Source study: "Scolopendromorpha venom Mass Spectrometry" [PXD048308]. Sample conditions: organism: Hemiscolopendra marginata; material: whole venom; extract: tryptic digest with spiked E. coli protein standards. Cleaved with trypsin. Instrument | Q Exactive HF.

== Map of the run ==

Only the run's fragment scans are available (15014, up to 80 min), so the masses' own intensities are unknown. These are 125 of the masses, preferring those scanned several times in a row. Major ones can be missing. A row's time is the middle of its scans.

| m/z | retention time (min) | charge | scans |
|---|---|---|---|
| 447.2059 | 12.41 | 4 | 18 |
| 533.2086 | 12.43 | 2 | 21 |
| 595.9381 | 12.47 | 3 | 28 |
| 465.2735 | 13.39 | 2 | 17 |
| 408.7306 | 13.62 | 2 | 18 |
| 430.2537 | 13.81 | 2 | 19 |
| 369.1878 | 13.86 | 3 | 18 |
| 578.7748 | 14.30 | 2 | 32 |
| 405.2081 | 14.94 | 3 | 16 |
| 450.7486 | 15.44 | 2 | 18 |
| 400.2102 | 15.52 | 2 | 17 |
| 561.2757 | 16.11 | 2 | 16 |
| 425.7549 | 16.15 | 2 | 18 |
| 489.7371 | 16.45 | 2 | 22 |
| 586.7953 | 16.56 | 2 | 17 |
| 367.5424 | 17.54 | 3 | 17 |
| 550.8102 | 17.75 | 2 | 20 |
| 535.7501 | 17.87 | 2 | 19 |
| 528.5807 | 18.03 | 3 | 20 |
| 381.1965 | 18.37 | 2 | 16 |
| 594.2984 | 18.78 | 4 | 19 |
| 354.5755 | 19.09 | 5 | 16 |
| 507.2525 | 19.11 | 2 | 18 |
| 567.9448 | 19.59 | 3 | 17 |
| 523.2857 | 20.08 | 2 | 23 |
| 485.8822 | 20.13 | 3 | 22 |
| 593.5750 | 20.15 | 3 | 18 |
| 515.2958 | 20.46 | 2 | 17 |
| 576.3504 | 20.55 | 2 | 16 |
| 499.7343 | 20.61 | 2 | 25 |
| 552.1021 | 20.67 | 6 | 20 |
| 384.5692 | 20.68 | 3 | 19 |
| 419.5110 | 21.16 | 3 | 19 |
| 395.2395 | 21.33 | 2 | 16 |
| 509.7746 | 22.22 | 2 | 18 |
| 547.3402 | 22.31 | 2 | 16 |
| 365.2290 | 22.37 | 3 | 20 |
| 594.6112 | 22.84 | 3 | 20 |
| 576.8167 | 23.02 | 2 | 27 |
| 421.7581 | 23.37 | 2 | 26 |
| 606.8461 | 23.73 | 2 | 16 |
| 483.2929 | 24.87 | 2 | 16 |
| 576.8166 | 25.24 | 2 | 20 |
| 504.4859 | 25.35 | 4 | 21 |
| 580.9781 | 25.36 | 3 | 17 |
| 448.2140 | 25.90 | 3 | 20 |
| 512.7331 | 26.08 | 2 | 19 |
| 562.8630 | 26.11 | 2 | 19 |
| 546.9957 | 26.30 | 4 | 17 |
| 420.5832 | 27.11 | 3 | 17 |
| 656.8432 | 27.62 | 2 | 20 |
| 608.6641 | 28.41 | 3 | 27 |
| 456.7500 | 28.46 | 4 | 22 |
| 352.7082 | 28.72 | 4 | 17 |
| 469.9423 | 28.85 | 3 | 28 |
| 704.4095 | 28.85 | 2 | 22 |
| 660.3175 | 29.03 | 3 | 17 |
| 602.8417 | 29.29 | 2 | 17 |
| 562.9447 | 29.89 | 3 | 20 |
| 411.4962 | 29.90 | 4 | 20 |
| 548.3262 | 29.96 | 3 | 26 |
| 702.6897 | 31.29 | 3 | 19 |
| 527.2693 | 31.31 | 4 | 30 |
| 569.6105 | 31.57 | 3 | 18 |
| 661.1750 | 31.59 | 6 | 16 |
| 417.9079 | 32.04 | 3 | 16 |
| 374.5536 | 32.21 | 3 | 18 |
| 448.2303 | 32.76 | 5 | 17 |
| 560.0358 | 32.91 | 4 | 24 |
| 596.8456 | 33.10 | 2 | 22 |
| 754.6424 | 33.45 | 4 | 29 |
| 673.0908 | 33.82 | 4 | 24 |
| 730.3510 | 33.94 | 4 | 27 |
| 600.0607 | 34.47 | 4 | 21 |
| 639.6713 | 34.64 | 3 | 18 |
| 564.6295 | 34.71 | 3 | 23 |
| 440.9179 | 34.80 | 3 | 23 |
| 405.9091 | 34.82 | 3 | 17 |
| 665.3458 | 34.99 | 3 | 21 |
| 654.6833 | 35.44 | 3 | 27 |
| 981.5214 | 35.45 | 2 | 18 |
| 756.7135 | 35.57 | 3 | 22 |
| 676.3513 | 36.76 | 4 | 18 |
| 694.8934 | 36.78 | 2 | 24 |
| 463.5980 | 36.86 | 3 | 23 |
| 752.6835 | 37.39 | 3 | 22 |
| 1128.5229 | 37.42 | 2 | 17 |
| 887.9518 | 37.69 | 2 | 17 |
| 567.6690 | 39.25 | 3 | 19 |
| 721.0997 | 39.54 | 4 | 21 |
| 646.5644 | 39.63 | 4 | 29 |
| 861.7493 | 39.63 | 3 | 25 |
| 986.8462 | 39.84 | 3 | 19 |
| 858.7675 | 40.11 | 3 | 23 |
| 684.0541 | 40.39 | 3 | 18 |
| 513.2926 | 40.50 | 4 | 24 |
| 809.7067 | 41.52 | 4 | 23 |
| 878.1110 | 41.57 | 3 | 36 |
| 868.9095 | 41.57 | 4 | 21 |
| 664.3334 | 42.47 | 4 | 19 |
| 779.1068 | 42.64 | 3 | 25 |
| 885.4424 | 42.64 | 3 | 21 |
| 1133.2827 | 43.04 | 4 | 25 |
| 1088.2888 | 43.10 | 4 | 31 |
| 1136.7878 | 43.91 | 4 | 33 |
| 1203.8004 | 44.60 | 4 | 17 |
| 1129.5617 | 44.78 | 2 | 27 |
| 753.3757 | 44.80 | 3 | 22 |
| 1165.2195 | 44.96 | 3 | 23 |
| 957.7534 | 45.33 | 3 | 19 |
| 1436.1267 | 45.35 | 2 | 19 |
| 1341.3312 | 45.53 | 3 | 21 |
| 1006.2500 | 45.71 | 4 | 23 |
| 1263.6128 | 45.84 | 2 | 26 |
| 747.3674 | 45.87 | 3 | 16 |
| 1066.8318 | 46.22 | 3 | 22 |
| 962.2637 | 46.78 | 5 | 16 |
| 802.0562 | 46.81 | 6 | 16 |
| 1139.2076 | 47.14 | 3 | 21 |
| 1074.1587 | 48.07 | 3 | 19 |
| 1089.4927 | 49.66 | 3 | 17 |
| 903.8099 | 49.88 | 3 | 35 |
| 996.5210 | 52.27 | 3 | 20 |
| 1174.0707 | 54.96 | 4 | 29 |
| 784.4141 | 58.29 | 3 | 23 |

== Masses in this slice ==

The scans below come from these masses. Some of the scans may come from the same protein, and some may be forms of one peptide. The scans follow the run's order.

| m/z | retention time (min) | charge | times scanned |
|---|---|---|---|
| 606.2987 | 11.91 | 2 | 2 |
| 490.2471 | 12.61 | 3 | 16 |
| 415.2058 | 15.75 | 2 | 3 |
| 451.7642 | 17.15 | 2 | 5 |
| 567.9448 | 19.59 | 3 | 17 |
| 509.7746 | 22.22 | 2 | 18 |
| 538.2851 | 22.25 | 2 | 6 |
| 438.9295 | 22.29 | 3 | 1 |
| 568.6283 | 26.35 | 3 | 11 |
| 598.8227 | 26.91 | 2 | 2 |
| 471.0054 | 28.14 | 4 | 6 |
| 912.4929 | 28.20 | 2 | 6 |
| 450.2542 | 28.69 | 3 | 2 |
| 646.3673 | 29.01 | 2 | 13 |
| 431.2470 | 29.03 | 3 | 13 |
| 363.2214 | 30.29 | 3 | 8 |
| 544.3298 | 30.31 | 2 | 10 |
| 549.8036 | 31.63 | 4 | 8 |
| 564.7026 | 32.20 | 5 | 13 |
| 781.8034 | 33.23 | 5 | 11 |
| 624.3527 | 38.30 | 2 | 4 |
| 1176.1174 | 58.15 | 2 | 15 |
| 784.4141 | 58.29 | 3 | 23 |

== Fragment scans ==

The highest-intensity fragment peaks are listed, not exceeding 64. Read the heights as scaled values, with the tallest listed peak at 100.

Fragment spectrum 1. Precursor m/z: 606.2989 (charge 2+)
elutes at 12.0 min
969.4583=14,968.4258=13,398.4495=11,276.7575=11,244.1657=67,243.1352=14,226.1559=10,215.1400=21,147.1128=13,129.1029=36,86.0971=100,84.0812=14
Interpretation: IEDDKTHEPK (strong)
Marked peaks:
84.0812 Imm-K-NH3
86.0971 Imm-L/I
129.1029 y1-H2O
147.1128 y1
215.1400 a2
226.1559 y2-H2O
243.1352 b2
244.1657 y2
968.4258 b8
969.4583 y8

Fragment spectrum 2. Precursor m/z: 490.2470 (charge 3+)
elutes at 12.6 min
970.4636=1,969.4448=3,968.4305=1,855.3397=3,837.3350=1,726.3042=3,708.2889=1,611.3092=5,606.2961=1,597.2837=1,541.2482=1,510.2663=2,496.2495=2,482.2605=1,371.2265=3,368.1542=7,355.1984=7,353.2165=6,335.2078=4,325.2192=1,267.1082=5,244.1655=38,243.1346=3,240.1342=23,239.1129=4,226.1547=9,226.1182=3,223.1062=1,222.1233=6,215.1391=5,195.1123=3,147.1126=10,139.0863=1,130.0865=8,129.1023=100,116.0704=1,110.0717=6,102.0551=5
Against scan 1, the neutral mass is about 257.14 Da heavier. The peaks in common include scan 1's y1, y2 and y8.
Interpretation: EKIEDDKTHEPK (very strong)
Marked peaks:
102.0551 a1
110.0717 Imm-H
129.1023 y1-H2O
130.0865 y1-NH3
147.1126 y1
215.1391 internal-IE-CO
226.1547 y2-H2O
239.1129 internal-TH
240.1342 b2-H2O
243.1346 internal-IE
244.1655 y2
267.1082 internal-HE
353.2165 b3-H2O
355.1984 y3-H2O
368.1542 internal-THE
371.2265 b3
482.2605 b4-H2O
496.2495 internal-KTHE
510.2663 y4
541.2482 y9-NH3^2
597.2837 b5-H2O
606.2961 y10^2
611.3092 y5
969.4448 y8

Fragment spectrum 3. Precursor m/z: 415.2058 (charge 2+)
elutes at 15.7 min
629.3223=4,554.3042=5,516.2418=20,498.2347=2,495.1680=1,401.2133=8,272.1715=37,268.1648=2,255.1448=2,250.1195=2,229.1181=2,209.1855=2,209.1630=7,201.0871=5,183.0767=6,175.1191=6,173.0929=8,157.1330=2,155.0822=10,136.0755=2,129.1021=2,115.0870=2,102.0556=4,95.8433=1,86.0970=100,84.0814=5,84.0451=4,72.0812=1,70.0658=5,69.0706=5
Interpretation: EAIDEPR (very strong)
Marked peaks:
70.0658 Imm-P
84.0451 Imm-E-H2O
86.0970 Imm-L/I
102.0556 a1
173.0929 a2
175.1191 y1
183.0767 b2-H2O
201.0871 b2
229.1181 internal-ID
255.1448 y2-NH3
272.1715 y2
401.2133 y3
498.2347 y4-H2O
516.2418 y4
629.3223 y5

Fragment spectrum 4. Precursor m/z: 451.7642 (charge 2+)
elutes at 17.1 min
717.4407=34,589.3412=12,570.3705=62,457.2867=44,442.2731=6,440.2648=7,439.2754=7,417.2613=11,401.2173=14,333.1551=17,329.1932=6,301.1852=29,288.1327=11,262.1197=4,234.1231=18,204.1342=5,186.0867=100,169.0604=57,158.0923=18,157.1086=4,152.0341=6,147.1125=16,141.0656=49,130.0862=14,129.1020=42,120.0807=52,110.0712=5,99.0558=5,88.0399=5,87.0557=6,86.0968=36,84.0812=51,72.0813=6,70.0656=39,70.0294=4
Interpretation: ANFIRPGK (very strong)
Marked peaks:
70.0656 Imm-P
84.0812 Imm-K-NH3
86.0968 Imm-L/I
87.0557 Imm-N
120.0807 Imm-F
129.1020 y1-H2O
130.0862 y1-NH3
147.1125 y1
158.0923 a2
169.0604 b2-NH3
186.0867 b2
204.1342 y2
234.1231 internal-NF-CO
262.1197 internal-NF
301.1852 y3
333.1551 b3
417.2613 internal-FIR
439.2754 y4-H2O
440.2648 y4-NH3
457.2867 y4
570.3705 y5
717.4407 y6

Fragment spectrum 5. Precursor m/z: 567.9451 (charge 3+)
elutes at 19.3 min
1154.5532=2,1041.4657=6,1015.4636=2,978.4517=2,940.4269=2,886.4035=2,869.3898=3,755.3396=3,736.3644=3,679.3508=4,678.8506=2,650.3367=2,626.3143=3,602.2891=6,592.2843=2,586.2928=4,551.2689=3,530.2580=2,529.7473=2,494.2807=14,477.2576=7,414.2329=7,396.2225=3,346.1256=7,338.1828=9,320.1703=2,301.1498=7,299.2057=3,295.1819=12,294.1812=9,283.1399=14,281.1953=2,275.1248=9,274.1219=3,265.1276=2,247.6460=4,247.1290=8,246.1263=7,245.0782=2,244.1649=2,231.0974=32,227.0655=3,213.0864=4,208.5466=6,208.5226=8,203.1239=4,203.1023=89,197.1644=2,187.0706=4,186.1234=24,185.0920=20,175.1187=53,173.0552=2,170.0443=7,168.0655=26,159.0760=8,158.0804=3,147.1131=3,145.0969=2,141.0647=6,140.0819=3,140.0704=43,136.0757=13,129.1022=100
Interpretation: TEDGKLTANYDYRR (very strong)
Marked peaks:
136.0757 Imm-Y
175.1187 y1
203.1023 a2
213.0864 b2-H2O
231.0974 b2
247.6460 y3^2
299.2057 internal-GKL
301.1498 internal-DGK
346.1256 b3
414.2329 internal-DGKL
477.2576 y3-NH3
494.2807 y3
529.7473 y8^2
586.2928 y9^2
592.2843 y4-NH3
626.3143 b6-H2O
650.3367 y10^2
678.8506 y11^2
679.3508 y11^2+i
736.3644 y12^2
755.3396 y5-NH3
869.3898 y6-NH3
886.4035 y6
940.4269 y7-NH3
1041.4657 y8-NH3
1154.5532 y9-NH3

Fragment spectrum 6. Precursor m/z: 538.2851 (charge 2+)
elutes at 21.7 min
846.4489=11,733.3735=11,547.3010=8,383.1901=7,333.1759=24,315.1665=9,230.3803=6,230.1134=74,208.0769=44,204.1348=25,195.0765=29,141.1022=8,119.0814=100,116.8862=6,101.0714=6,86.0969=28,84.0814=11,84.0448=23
Interpretation: TQLADTLEK(cam) (weak); else TQLADTLE(cam)K (very weak)
Positional isomers that this scan does not fully resolve.
Marked peaks (first sequence):
84.0448 Imm-E-H2O
86.0969 Imm-L/I
101.0714 Imm-Q
204.1348 y1
230.1134 b2
315.1665 y2-H2O
333.1759 y2
547.3010 y4
733.3735 y6
846.4489 y7

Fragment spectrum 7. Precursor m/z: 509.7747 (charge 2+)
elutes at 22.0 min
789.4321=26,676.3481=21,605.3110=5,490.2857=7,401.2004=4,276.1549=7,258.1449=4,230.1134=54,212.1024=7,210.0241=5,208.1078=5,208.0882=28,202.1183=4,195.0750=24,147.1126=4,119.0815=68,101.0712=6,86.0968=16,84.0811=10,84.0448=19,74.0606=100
Interpretation: TQLADTLEK (very strong)
Marked peaks:
74.0606 a1
84.0448 Imm-E-H2O
84.0811 Imm-K-NH3
86.0968 Imm-L/I
101.0712 Imm-Q
147.1126 y1
202.1183 a2
212.1024 b2-H2O
230.1134 b2
258.1449 y2-H2O
276.1549 y2
401.2004 internal-LADT
490.2857 y4
605.3110 y5
676.3481 y6
789.4321 y7

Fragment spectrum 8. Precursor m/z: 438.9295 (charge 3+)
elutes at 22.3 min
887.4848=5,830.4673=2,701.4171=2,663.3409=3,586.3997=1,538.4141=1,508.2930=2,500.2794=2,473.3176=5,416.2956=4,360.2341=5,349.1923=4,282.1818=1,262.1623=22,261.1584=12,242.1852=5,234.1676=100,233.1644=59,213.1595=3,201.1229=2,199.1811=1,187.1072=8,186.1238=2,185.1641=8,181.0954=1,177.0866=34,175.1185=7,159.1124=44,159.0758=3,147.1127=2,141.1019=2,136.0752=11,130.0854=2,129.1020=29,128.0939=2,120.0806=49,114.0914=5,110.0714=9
Interpretation: SVLKEGDILK(cam)R (moderate)
Marked peaks:
159.1124 a2
175.1185 y1
187.1072 b2
282.1818 b3-H2O
360.2341 y2
473.3176 y3
508.2930 y8^2
586.3997 y4
701.4171 y5
887.4848 y7

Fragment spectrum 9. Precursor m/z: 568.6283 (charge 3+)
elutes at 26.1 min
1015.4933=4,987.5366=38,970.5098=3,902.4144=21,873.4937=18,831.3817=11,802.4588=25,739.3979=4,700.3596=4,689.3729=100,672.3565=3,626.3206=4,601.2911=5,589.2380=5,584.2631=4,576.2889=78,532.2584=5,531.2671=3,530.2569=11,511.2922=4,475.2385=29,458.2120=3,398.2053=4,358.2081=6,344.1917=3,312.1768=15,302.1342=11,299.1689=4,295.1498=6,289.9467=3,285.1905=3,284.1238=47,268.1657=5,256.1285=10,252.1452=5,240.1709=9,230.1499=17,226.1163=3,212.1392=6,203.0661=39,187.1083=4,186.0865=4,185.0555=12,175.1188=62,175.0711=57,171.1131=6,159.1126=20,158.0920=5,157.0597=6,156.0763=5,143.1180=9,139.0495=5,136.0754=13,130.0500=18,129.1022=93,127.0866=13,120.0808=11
Interpretation: DSVADTKNAILTYHR (very strong)
Marked peaks:
136.0754 Imm-Y
143.1180 internal-VA-CO
158.0920 y1-NH3
159.1126 internal-SV-CO
171.1131 internal-VA
175.0711 a2
175.1188 y1
185.0555 b2-H2O
186.0865 internal-NA
187.1083 internal-SV
203.0661 b2
212.1392 internal-TK-H2O
230.1499 internal-TK
284.1238 b3-H2O
295.1498 y2-NH3
299.1689 internal-NAI
302.1342 b3
312.1768 y2
344.1917 internal-TKN
458.2120 y3-NH3
475.2385 y3
576.2889 y4
689.3729 y5
802.4588 y6
831.3817 b8
873.4937 y7
902.4144 b9
970.5098 y8-NH3
987.5366 y8
1015.4933 b10

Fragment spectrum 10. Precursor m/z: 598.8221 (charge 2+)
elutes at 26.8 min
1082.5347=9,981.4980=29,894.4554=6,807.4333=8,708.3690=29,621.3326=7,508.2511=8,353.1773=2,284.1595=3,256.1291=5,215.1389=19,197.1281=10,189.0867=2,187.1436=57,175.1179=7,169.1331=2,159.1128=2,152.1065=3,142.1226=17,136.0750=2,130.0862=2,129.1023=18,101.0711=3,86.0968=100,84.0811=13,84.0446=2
Interpretation: ITSSVSLTTMR selected as M+1 (weak); else ITSSVSITTMR selected as M+1 (weak)
Mass alone cannot separate the I and L versions.
Marked peaks (first sequence):
86.0968 Imm-L/I
175.1179 y1
187.1436 a2
189.0867 internal-TS
197.1281 b2-H2O
215.1389 b2
284.1595 b3-H2O
508.2511 y4
621.3326 y5
708.3690 y6
807.4333 y7
894.4554 y8
981.4980 y9
1082.5347 y10

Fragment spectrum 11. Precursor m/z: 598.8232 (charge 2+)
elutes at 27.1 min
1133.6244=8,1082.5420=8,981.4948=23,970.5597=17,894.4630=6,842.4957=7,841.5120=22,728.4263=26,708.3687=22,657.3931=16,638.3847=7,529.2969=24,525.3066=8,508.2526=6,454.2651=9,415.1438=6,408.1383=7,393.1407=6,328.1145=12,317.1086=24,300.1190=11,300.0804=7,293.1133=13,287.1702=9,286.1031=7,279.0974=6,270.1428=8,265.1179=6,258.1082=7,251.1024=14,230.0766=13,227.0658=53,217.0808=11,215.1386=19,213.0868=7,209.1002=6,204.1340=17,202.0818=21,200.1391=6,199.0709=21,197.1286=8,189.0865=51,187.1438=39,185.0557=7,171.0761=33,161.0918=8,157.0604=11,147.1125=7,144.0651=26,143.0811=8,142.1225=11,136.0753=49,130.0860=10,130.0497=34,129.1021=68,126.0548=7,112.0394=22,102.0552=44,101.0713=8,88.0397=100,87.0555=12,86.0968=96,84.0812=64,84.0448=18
Interpretation: ITSSVSLTTMR selected as M+1 (weak); else ITSSVSITTMR selected as M+1 (weak)
Mass alone cannot separate the I and L versions.
Marked peaks (first sequence):
86.0968 Imm-L/I
187.1438 a2
197.1286 b2-H2O
215.1386 b2
508.2526 y4
708.3687 y6
894.4630 y8
981.4948 y9
1082.5420 y10

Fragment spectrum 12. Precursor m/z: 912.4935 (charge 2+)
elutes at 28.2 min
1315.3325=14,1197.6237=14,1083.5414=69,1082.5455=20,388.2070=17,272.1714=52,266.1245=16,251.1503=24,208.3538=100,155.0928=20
Interpretation: LHHQLIPNEIEVEPR (strong)
Marked peaks:
251.1503 b2
272.1714 y2
388.2070 b3
1082.5455 y9

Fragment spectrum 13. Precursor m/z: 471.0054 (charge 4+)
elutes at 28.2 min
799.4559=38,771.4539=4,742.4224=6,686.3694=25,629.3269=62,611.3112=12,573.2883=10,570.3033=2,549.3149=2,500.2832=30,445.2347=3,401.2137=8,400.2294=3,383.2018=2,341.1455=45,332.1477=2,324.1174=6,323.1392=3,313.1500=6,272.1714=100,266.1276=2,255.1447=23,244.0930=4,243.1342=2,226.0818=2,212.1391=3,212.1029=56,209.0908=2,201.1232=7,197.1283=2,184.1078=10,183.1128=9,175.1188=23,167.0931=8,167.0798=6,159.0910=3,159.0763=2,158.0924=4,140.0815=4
Interpretation: (cam)-LHHQLIPNEIEVEPR (weak); else LH(cam)HQLIPNEIEVEPR (very weak); else LHH(cam)QLIPNEIEVEPR (very weak)
Positional isomers that this scan does not fully resolve.
Marked peaks (first sequence):
158.0924 y1-NH3
175.1188 y1
184.1078 internal-PN-CO
212.1029 internal-PN
226.0818 internal-NE-H2O
243.1342 internal-EI
244.0930 internal-NE
255.1447 y2-NH3
272.1714 y2
341.1455 internal-PNE
383.2018 y3-H2O
400.2294 b6^2
401.2137 y3
445.2347 b3
500.2832 y4
570.3033 b9^2
573.2883 b4
611.3112 y5-H2O
629.3269 y5
686.3694 b5
742.4224 y6
799.4559 b6

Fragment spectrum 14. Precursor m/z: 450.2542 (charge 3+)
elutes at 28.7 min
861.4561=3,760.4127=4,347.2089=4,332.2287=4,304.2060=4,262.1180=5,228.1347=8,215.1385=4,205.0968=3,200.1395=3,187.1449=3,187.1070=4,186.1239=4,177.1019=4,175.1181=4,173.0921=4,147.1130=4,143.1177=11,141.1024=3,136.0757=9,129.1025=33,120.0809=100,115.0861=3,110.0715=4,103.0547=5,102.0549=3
Interpretation: FGGILTAEDLK(cam)K (moderate)
Marked peaks:
102.0549 Imm-E
120.0809 Imm-F
129.1025 y1-H2O
147.1130 y1
173.0921 internal-TA
177.1019 a2
187.1449 internal-LT-CO
205.0968 b2
215.1385 internal-LT
228.1347 internal-GGI
262.1180 b3
332.2287 y2
760.4127 y6
861.4561 y7

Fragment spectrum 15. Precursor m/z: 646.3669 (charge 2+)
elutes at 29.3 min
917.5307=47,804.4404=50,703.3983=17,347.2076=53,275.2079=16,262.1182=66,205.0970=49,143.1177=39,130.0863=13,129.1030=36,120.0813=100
Interpretation: FGGILTAEDLKK (very strong)
Marked peaks:
120.0813 Imm-F
129.1030 y1-H2O
130.0863 y1-NH3
205.0970 b2
262.1182 b3
275.2079 y2
703.3983 y6
804.4404 y7
917.5307 y8

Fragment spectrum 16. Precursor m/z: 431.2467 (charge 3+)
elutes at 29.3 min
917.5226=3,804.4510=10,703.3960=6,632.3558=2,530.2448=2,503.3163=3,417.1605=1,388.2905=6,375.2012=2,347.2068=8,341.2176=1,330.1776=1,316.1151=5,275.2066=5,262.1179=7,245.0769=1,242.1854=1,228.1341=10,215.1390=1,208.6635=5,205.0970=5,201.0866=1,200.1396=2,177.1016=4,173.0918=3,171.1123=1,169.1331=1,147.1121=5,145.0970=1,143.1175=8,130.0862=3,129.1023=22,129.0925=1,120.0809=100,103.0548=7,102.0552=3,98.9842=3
Same neutral mass as scan 15, at another charge and at about the same time. The peaks in common include scan 15's b2, b3, y2, y6 and y8.
Interpretation: FGGILTAEDLKK (very strong)
Marked peaks:
102.0552 Imm-E
120.0809 Imm-F
129.1023 y1-H2O
130.0862 y1-NH3
143.1175 internal-GI-CO
145.0970 internal-TA-CO
147.1121 y1
171.1123 internal-GI
173.0918 internal-TA
177.1016 a2
201.0866 internal-AE
205.0970 b2
215.1390 internal-LT
228.1341 internal-GGI
242.1854 internal-LK
245.0769 internal-ED
262.1179 b3
275.2066 y2
316.1151 internal-AED
341.2176 internal-GGIL
347.2068 a4
375.2012 b4
388.2905 y3
417.1605 internal-TAED
503.3163 y4
632.3558 y5
703.3960 y6
917.5226 y8

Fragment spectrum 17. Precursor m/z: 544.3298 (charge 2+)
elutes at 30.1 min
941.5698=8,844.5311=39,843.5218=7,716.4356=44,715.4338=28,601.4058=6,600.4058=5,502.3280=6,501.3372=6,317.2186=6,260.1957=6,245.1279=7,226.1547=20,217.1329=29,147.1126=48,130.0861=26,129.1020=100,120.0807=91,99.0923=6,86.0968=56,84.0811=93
Interpretation: FPKDVLAGLK (very strong)
Marked peaks:
84.0811 Imm-K-NH3
86.0968 Imm-L/I
120.0807 Imm-F
129.1020 y1-H2O
130.0861 y1-NH3
147.1126 y1
217.1329 a2
226.1547 internal-PK
245.1279 b2
260.1957 y2
317.2186 y3
501.3372 y5
600.4058 y6
715.4338 y7
843.5218 y8

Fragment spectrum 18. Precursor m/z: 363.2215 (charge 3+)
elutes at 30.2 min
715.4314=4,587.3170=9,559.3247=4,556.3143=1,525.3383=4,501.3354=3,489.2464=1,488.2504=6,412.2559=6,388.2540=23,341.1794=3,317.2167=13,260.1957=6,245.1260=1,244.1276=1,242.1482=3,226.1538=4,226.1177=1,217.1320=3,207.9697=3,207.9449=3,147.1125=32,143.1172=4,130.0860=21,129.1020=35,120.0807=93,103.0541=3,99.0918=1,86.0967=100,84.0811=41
The same neutral mass as scan 17, at another charge and at about the same time. Shared peaks include scan 17's b2, y1, y2, y3, y5 and y7.
Interpretation: FPKDVLAGLK (very strong)
Marked peaks:
84.0811 Imm-K-NH3
86.0967 Imm-L/I
120.0807 Imm-F
129.1020 y1-H2O
130.0860 y1-NH3
147.1125 y1
217.1320 a2
226.1538 internal-PK
242.1482 internal-LAG
244.1276 internal-KD
245.1260 b2
260.1957 y2
317.2167 y3
341.1794 internal-PKD
388.2540 y4
488.2504 b4
501.3354 y5
559.3247 a5
587.3170 b5
715.4314 y7

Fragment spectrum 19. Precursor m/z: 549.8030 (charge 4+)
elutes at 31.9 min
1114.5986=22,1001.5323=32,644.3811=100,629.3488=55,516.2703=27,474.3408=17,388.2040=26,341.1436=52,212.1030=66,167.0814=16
Interpretation: LHHQLIPNEIEVEPRFPK (strong)
Marked peaks:
212.1030 internal-PN
341.1436 internal-PNE
388.2040 b3
516.2703 b4
629.3488 b5
644.3811 y5
1001.5323 y8
1114.5986 y9

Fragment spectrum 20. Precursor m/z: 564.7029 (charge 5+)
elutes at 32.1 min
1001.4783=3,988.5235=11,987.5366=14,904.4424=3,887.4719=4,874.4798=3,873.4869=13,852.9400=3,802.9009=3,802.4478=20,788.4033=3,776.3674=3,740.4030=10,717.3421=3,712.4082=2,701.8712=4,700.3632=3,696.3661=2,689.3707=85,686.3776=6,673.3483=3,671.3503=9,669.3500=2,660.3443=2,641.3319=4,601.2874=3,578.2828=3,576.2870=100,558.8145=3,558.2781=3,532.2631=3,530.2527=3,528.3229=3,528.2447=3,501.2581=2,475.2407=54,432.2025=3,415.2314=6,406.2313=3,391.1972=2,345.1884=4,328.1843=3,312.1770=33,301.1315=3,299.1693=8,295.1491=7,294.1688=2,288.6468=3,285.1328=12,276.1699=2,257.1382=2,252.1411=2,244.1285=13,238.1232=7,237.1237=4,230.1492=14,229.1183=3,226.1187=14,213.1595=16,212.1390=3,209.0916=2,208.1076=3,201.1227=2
Relative to scan 9, the neutral mass is about 1115.62 Da heavier. The peaks in common include scan 9's y2, y3, y4, y5, y6, y7 and y8.
Interpretation: VLDKFHFTKDSVADTKNAILTYHR (very strong)
Marked peaks:
201.1227 internal-LD-CO
212.1390 internal-TK-H2O
213.1595 b2
229.1183 internal-LD
230.1492 internal-TK
238.1232 y3^2
244.1285 internal-DK
257.1382 internal-FH-CO
276.1699 internal-KF
285.1328 internal-FH
288.6468 y4^2
294.1688 y2-H2O
295.1491 y2-NH3
299.1693 internal-NAI
312.1770 y2
328.1843 b3
345.1884 y5^2
391.1972 internal-DKF
406.2313 y10^3
415.2314 internal-TKNA
432.2025 internal-FHF
475.2407 y3
558.2781 y4-H2O
558.8145 b9^2
576.2870 y4
671.3503 y5-H2O
673.3483 b18^3
689.3707 y5
700.3632 b12-H2O^2
701.8712 y12^2
712.4082 a6
740.4030 b6
802.4478 y6
852.9400 b15^2
873.4869 y7
887.4719 b7
987.5366 y8
988.5235 b8

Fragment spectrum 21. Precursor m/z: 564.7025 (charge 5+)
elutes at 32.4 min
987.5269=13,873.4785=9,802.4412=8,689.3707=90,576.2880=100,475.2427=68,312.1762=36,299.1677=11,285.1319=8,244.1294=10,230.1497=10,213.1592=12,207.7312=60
The same precursor as scan 20 and at about the same time. Recurring here: that scan's b2, y2, y3, y4, y5, y6, y7 and y8.
Interpretation: VLDKFHFTKDSVADTKNAILTYHR (strong)
Marked peaks:
213.1592 b2
230.1497 internal-TK
244.1294 internal-DK
285.1319 internal-FH
299.1677 internal-NAI
312.1762 y2
475.2427 y3
576.2880 y4
689.3707 y5
802.4412 y6
873.4785 y7
987.5269 y8

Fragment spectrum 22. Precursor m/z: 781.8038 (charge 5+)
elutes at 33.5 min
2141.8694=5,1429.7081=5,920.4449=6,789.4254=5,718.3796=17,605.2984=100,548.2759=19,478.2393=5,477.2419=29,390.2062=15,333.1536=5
Interpretation: ANFIRPGKRPQSSTC(cam)PSIFVNEKGDVVMAIGASGGTR (weak)
Marked peaks:
333.1536 b3
390.2062 y4
477.2419 y5
548.2759 y6
605.2984 y7
718.3796 y8
789.4254 y9
920.4449 y10

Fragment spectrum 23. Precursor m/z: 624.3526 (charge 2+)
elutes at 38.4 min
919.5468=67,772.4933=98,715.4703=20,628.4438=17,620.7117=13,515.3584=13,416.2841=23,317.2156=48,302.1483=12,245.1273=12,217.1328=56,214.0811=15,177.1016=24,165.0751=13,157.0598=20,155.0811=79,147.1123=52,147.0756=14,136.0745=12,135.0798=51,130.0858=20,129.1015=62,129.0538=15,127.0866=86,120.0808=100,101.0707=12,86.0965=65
Interpretation: SSGPFGSLVVGIK (very strong)
Marked peaks:
86.0965 Imm-L/I
120.0808 Imm-F
127.0866 internal-GP-CO
129.1015 y1-H2O
130.0858 y1-NH3
147.0756 a2
147.1123 y1
155.0811 internal-GP
157.0598 b2-H2O
214.0811 b3-H2O
217.1328 internal-PF-CO
245.1273 internal-PF
302.1483 internal-GPF
317.2156 y3
416.2841 y4
515.3584 y5
628.4438 y6
715.4703 y7
772.4933 y8
919.5468 y9

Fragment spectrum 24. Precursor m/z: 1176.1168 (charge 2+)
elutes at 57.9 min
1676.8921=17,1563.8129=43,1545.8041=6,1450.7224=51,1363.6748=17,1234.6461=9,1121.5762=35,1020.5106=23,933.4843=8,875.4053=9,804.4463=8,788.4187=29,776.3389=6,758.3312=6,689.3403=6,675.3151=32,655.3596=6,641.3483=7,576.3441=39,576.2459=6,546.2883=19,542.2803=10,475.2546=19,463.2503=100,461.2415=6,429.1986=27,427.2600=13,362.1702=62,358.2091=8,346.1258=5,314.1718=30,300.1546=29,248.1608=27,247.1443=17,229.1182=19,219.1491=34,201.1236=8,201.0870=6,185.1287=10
Interpretation: FVDLAEIISELTSEEVISQTK (very strong)
Marked peaks:
185.1287 internal-LA
201.0870 internal-AE
201.1236 internal-IS
219.1491 a2
229.1182 internal-DL
247.1443 b2
248.1608 y2
300.1546 internal-DLA
314.1718 internal-LAE
346.1258 internal-SEE
358.2091 y3-H2O
362.1702 b3
429.1986 internal-DLAE
463.2503 y4
475.2546 b4
546.2883 b5
576.3441 y5
788.4187 b7
804.4463 y7
933.4843 y8
1020.5106 y9
1121.5762 y10
1234.6461 y11
1363.6748 y12
1450.7224 y13
1545.8041 y14-H2O
1563.8129 y14
1676.8921 y15

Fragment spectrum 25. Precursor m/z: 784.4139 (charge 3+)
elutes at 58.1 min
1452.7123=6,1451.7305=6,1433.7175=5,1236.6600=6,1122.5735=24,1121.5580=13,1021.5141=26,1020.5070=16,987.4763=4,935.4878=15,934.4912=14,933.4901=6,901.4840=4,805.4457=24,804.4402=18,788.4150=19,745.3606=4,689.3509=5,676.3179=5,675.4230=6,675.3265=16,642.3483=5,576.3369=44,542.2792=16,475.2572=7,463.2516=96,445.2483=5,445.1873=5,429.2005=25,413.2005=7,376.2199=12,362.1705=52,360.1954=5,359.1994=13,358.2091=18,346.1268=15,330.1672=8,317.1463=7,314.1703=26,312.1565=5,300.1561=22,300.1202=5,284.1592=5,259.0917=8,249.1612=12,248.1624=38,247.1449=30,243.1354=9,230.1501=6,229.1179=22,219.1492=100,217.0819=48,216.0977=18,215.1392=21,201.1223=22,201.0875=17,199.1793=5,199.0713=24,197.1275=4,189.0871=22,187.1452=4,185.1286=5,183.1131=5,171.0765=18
Same neutral mass as scan 24, at another charge and at about the same time. Shared peaks include scan 24's b7, y2, y4, y5, y7, y8, y9 and y10.
Interpretation: FVDLAEIISELTSEEVISQTK (very strong)
Marked peaks:
171.0765 internal-TS-H2O
183.1131 internal-IS-H2O
185.1286 internal-LA
187.1452 internal-LT-CO
189.0871 internal-TS
197.1275 internal-LT-H2O
199.0713 internal-SE-H2O
201.0875 internal-AE
201.1223 internal-IS
215.1392 internal-LT
216.0977 internal-SQ
217.0819 internal-SE
219.1492 a2
229.1179 internal-DL
230.1501 y2-H2O
243.1354 internal-EI
247.1449 b2
248.1624 y2
259.0917 internal-EE
300.1561 internal-DLA
312.1565 internal-ISE-H2O
314.1703 internal-LAE
317.1463 internal-SQT
330.1672 internal-ISE
346.1268 internal-SEE
358.2091 y3-H2O
359.1994 y3-NH3
362.1705 b3
376.2199 y3
429.2005 internal-DLAE
445.2483 y4-H2O
463.2516 y4
475.2572 b4
576.3369 y5
675.3265 b6
788.4150 b7
804.4402 y7
933.4901 y8
1020.5070 y9
1121.5580 y10
1433.7175 y13-NH3

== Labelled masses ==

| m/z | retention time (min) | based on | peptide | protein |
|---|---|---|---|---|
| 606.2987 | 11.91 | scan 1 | IEDDKTHEPK | Scol-GGT (A0A646QER6) |
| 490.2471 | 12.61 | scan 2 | EKIEDDKTHEPK | Scol-GGT (A0A646QER6) |
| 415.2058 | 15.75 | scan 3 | EAIDEPR | Scol-GGT (A0A646QER6) |
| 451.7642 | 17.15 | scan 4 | ANFIRPGK | Scol-GGT (A0A646QER6) |
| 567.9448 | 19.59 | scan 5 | TEDGKLTANYDYRR | Scol-GGT (A0A646QER6) |
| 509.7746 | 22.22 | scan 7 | TQLADTLEK | Scol-GGT (A0A646QER6) |
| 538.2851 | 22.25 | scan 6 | TQLADTLEK(cam) (uncertain) | Scol-GGT (A0A646QER6), if the peptide is right |
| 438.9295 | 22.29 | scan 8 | SVLKEGDILK(cam)R (uncertain) | Scol-GGT (A0A646QER6), if the peptide is right |
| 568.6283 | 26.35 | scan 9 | DSVADTKNAILTYHR | Scol-GGT (A0A646QER6) |
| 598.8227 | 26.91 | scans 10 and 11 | ITSSVSLTTMR selected as M+1 (I or L uncertain) | Scol-GGT (A0A646QER6) |
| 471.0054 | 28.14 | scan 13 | (cam)-LHHQLIPNEIEVEPR (only a guess) | Scol-GGT (A0A646QER6), if the peptide is right |
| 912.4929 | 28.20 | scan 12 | LHHQLIPNEIEVEPR | Scol-GGT (A0A646QER6) |
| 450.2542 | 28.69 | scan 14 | FGGILTAEDLK(cam)K (uncertain) | Scol-GGT (A0A646QER6), if the peptide is right |
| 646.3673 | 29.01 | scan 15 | FGGILTAEDLKK | Scol-GGT (A0A646QER6) |
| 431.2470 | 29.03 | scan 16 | FGGILTAEDLKK | Scol-GGT (A0A646QER6) |
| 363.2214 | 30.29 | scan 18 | FPKDVLAGLK | Scol-GGT (A0A646QER6) |
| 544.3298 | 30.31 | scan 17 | FPKDVLAGLK | Scol-GGT (A0A646QER6) |
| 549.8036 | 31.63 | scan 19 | LHHQLIPNEIEVEPRFPK | Scol-GGT (A0A646QER6) |
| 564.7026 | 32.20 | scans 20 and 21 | VLDKFHFTKDSVADTKNAILTYHR | Scol-GGT (A0A646QER6) |
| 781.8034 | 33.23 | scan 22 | ANFIRPGKRPQSSTC(cam)PSIFVNEKGDVVMAIGASGGTR (uncertain) | Scol-GGT (A0A646QER6), if the peptide is right |
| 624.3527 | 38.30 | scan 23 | SSGPFGSLVVGIK | Scol-GGT (A0A646QER6) |
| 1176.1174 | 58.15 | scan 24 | FVDLAEIISELTSEEVISQTK | Scol-GGT (A0A646QER6) |
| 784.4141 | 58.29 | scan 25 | FVDLAEIISELTSEEVISQTK | Scol-GGT (A0A646QER6) |

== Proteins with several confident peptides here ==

- Scans 1, 2, 3, 4, 5, 7, 9, 10, 12, 15, 16, 17, 18, 19, 20, 21, 23, 24 and 25: 15 peptides of Scol-GGT (A0A646QER6, Hemiscolopendra marginata). These scans cover residues 214-222, 247-258, 295-318, 338-370, 442-449, 479-489, 499-530, 538-550 and 552-565 of its 573 residues. Scans 6, 8, 11, 13, 14 and 22 may belong here too.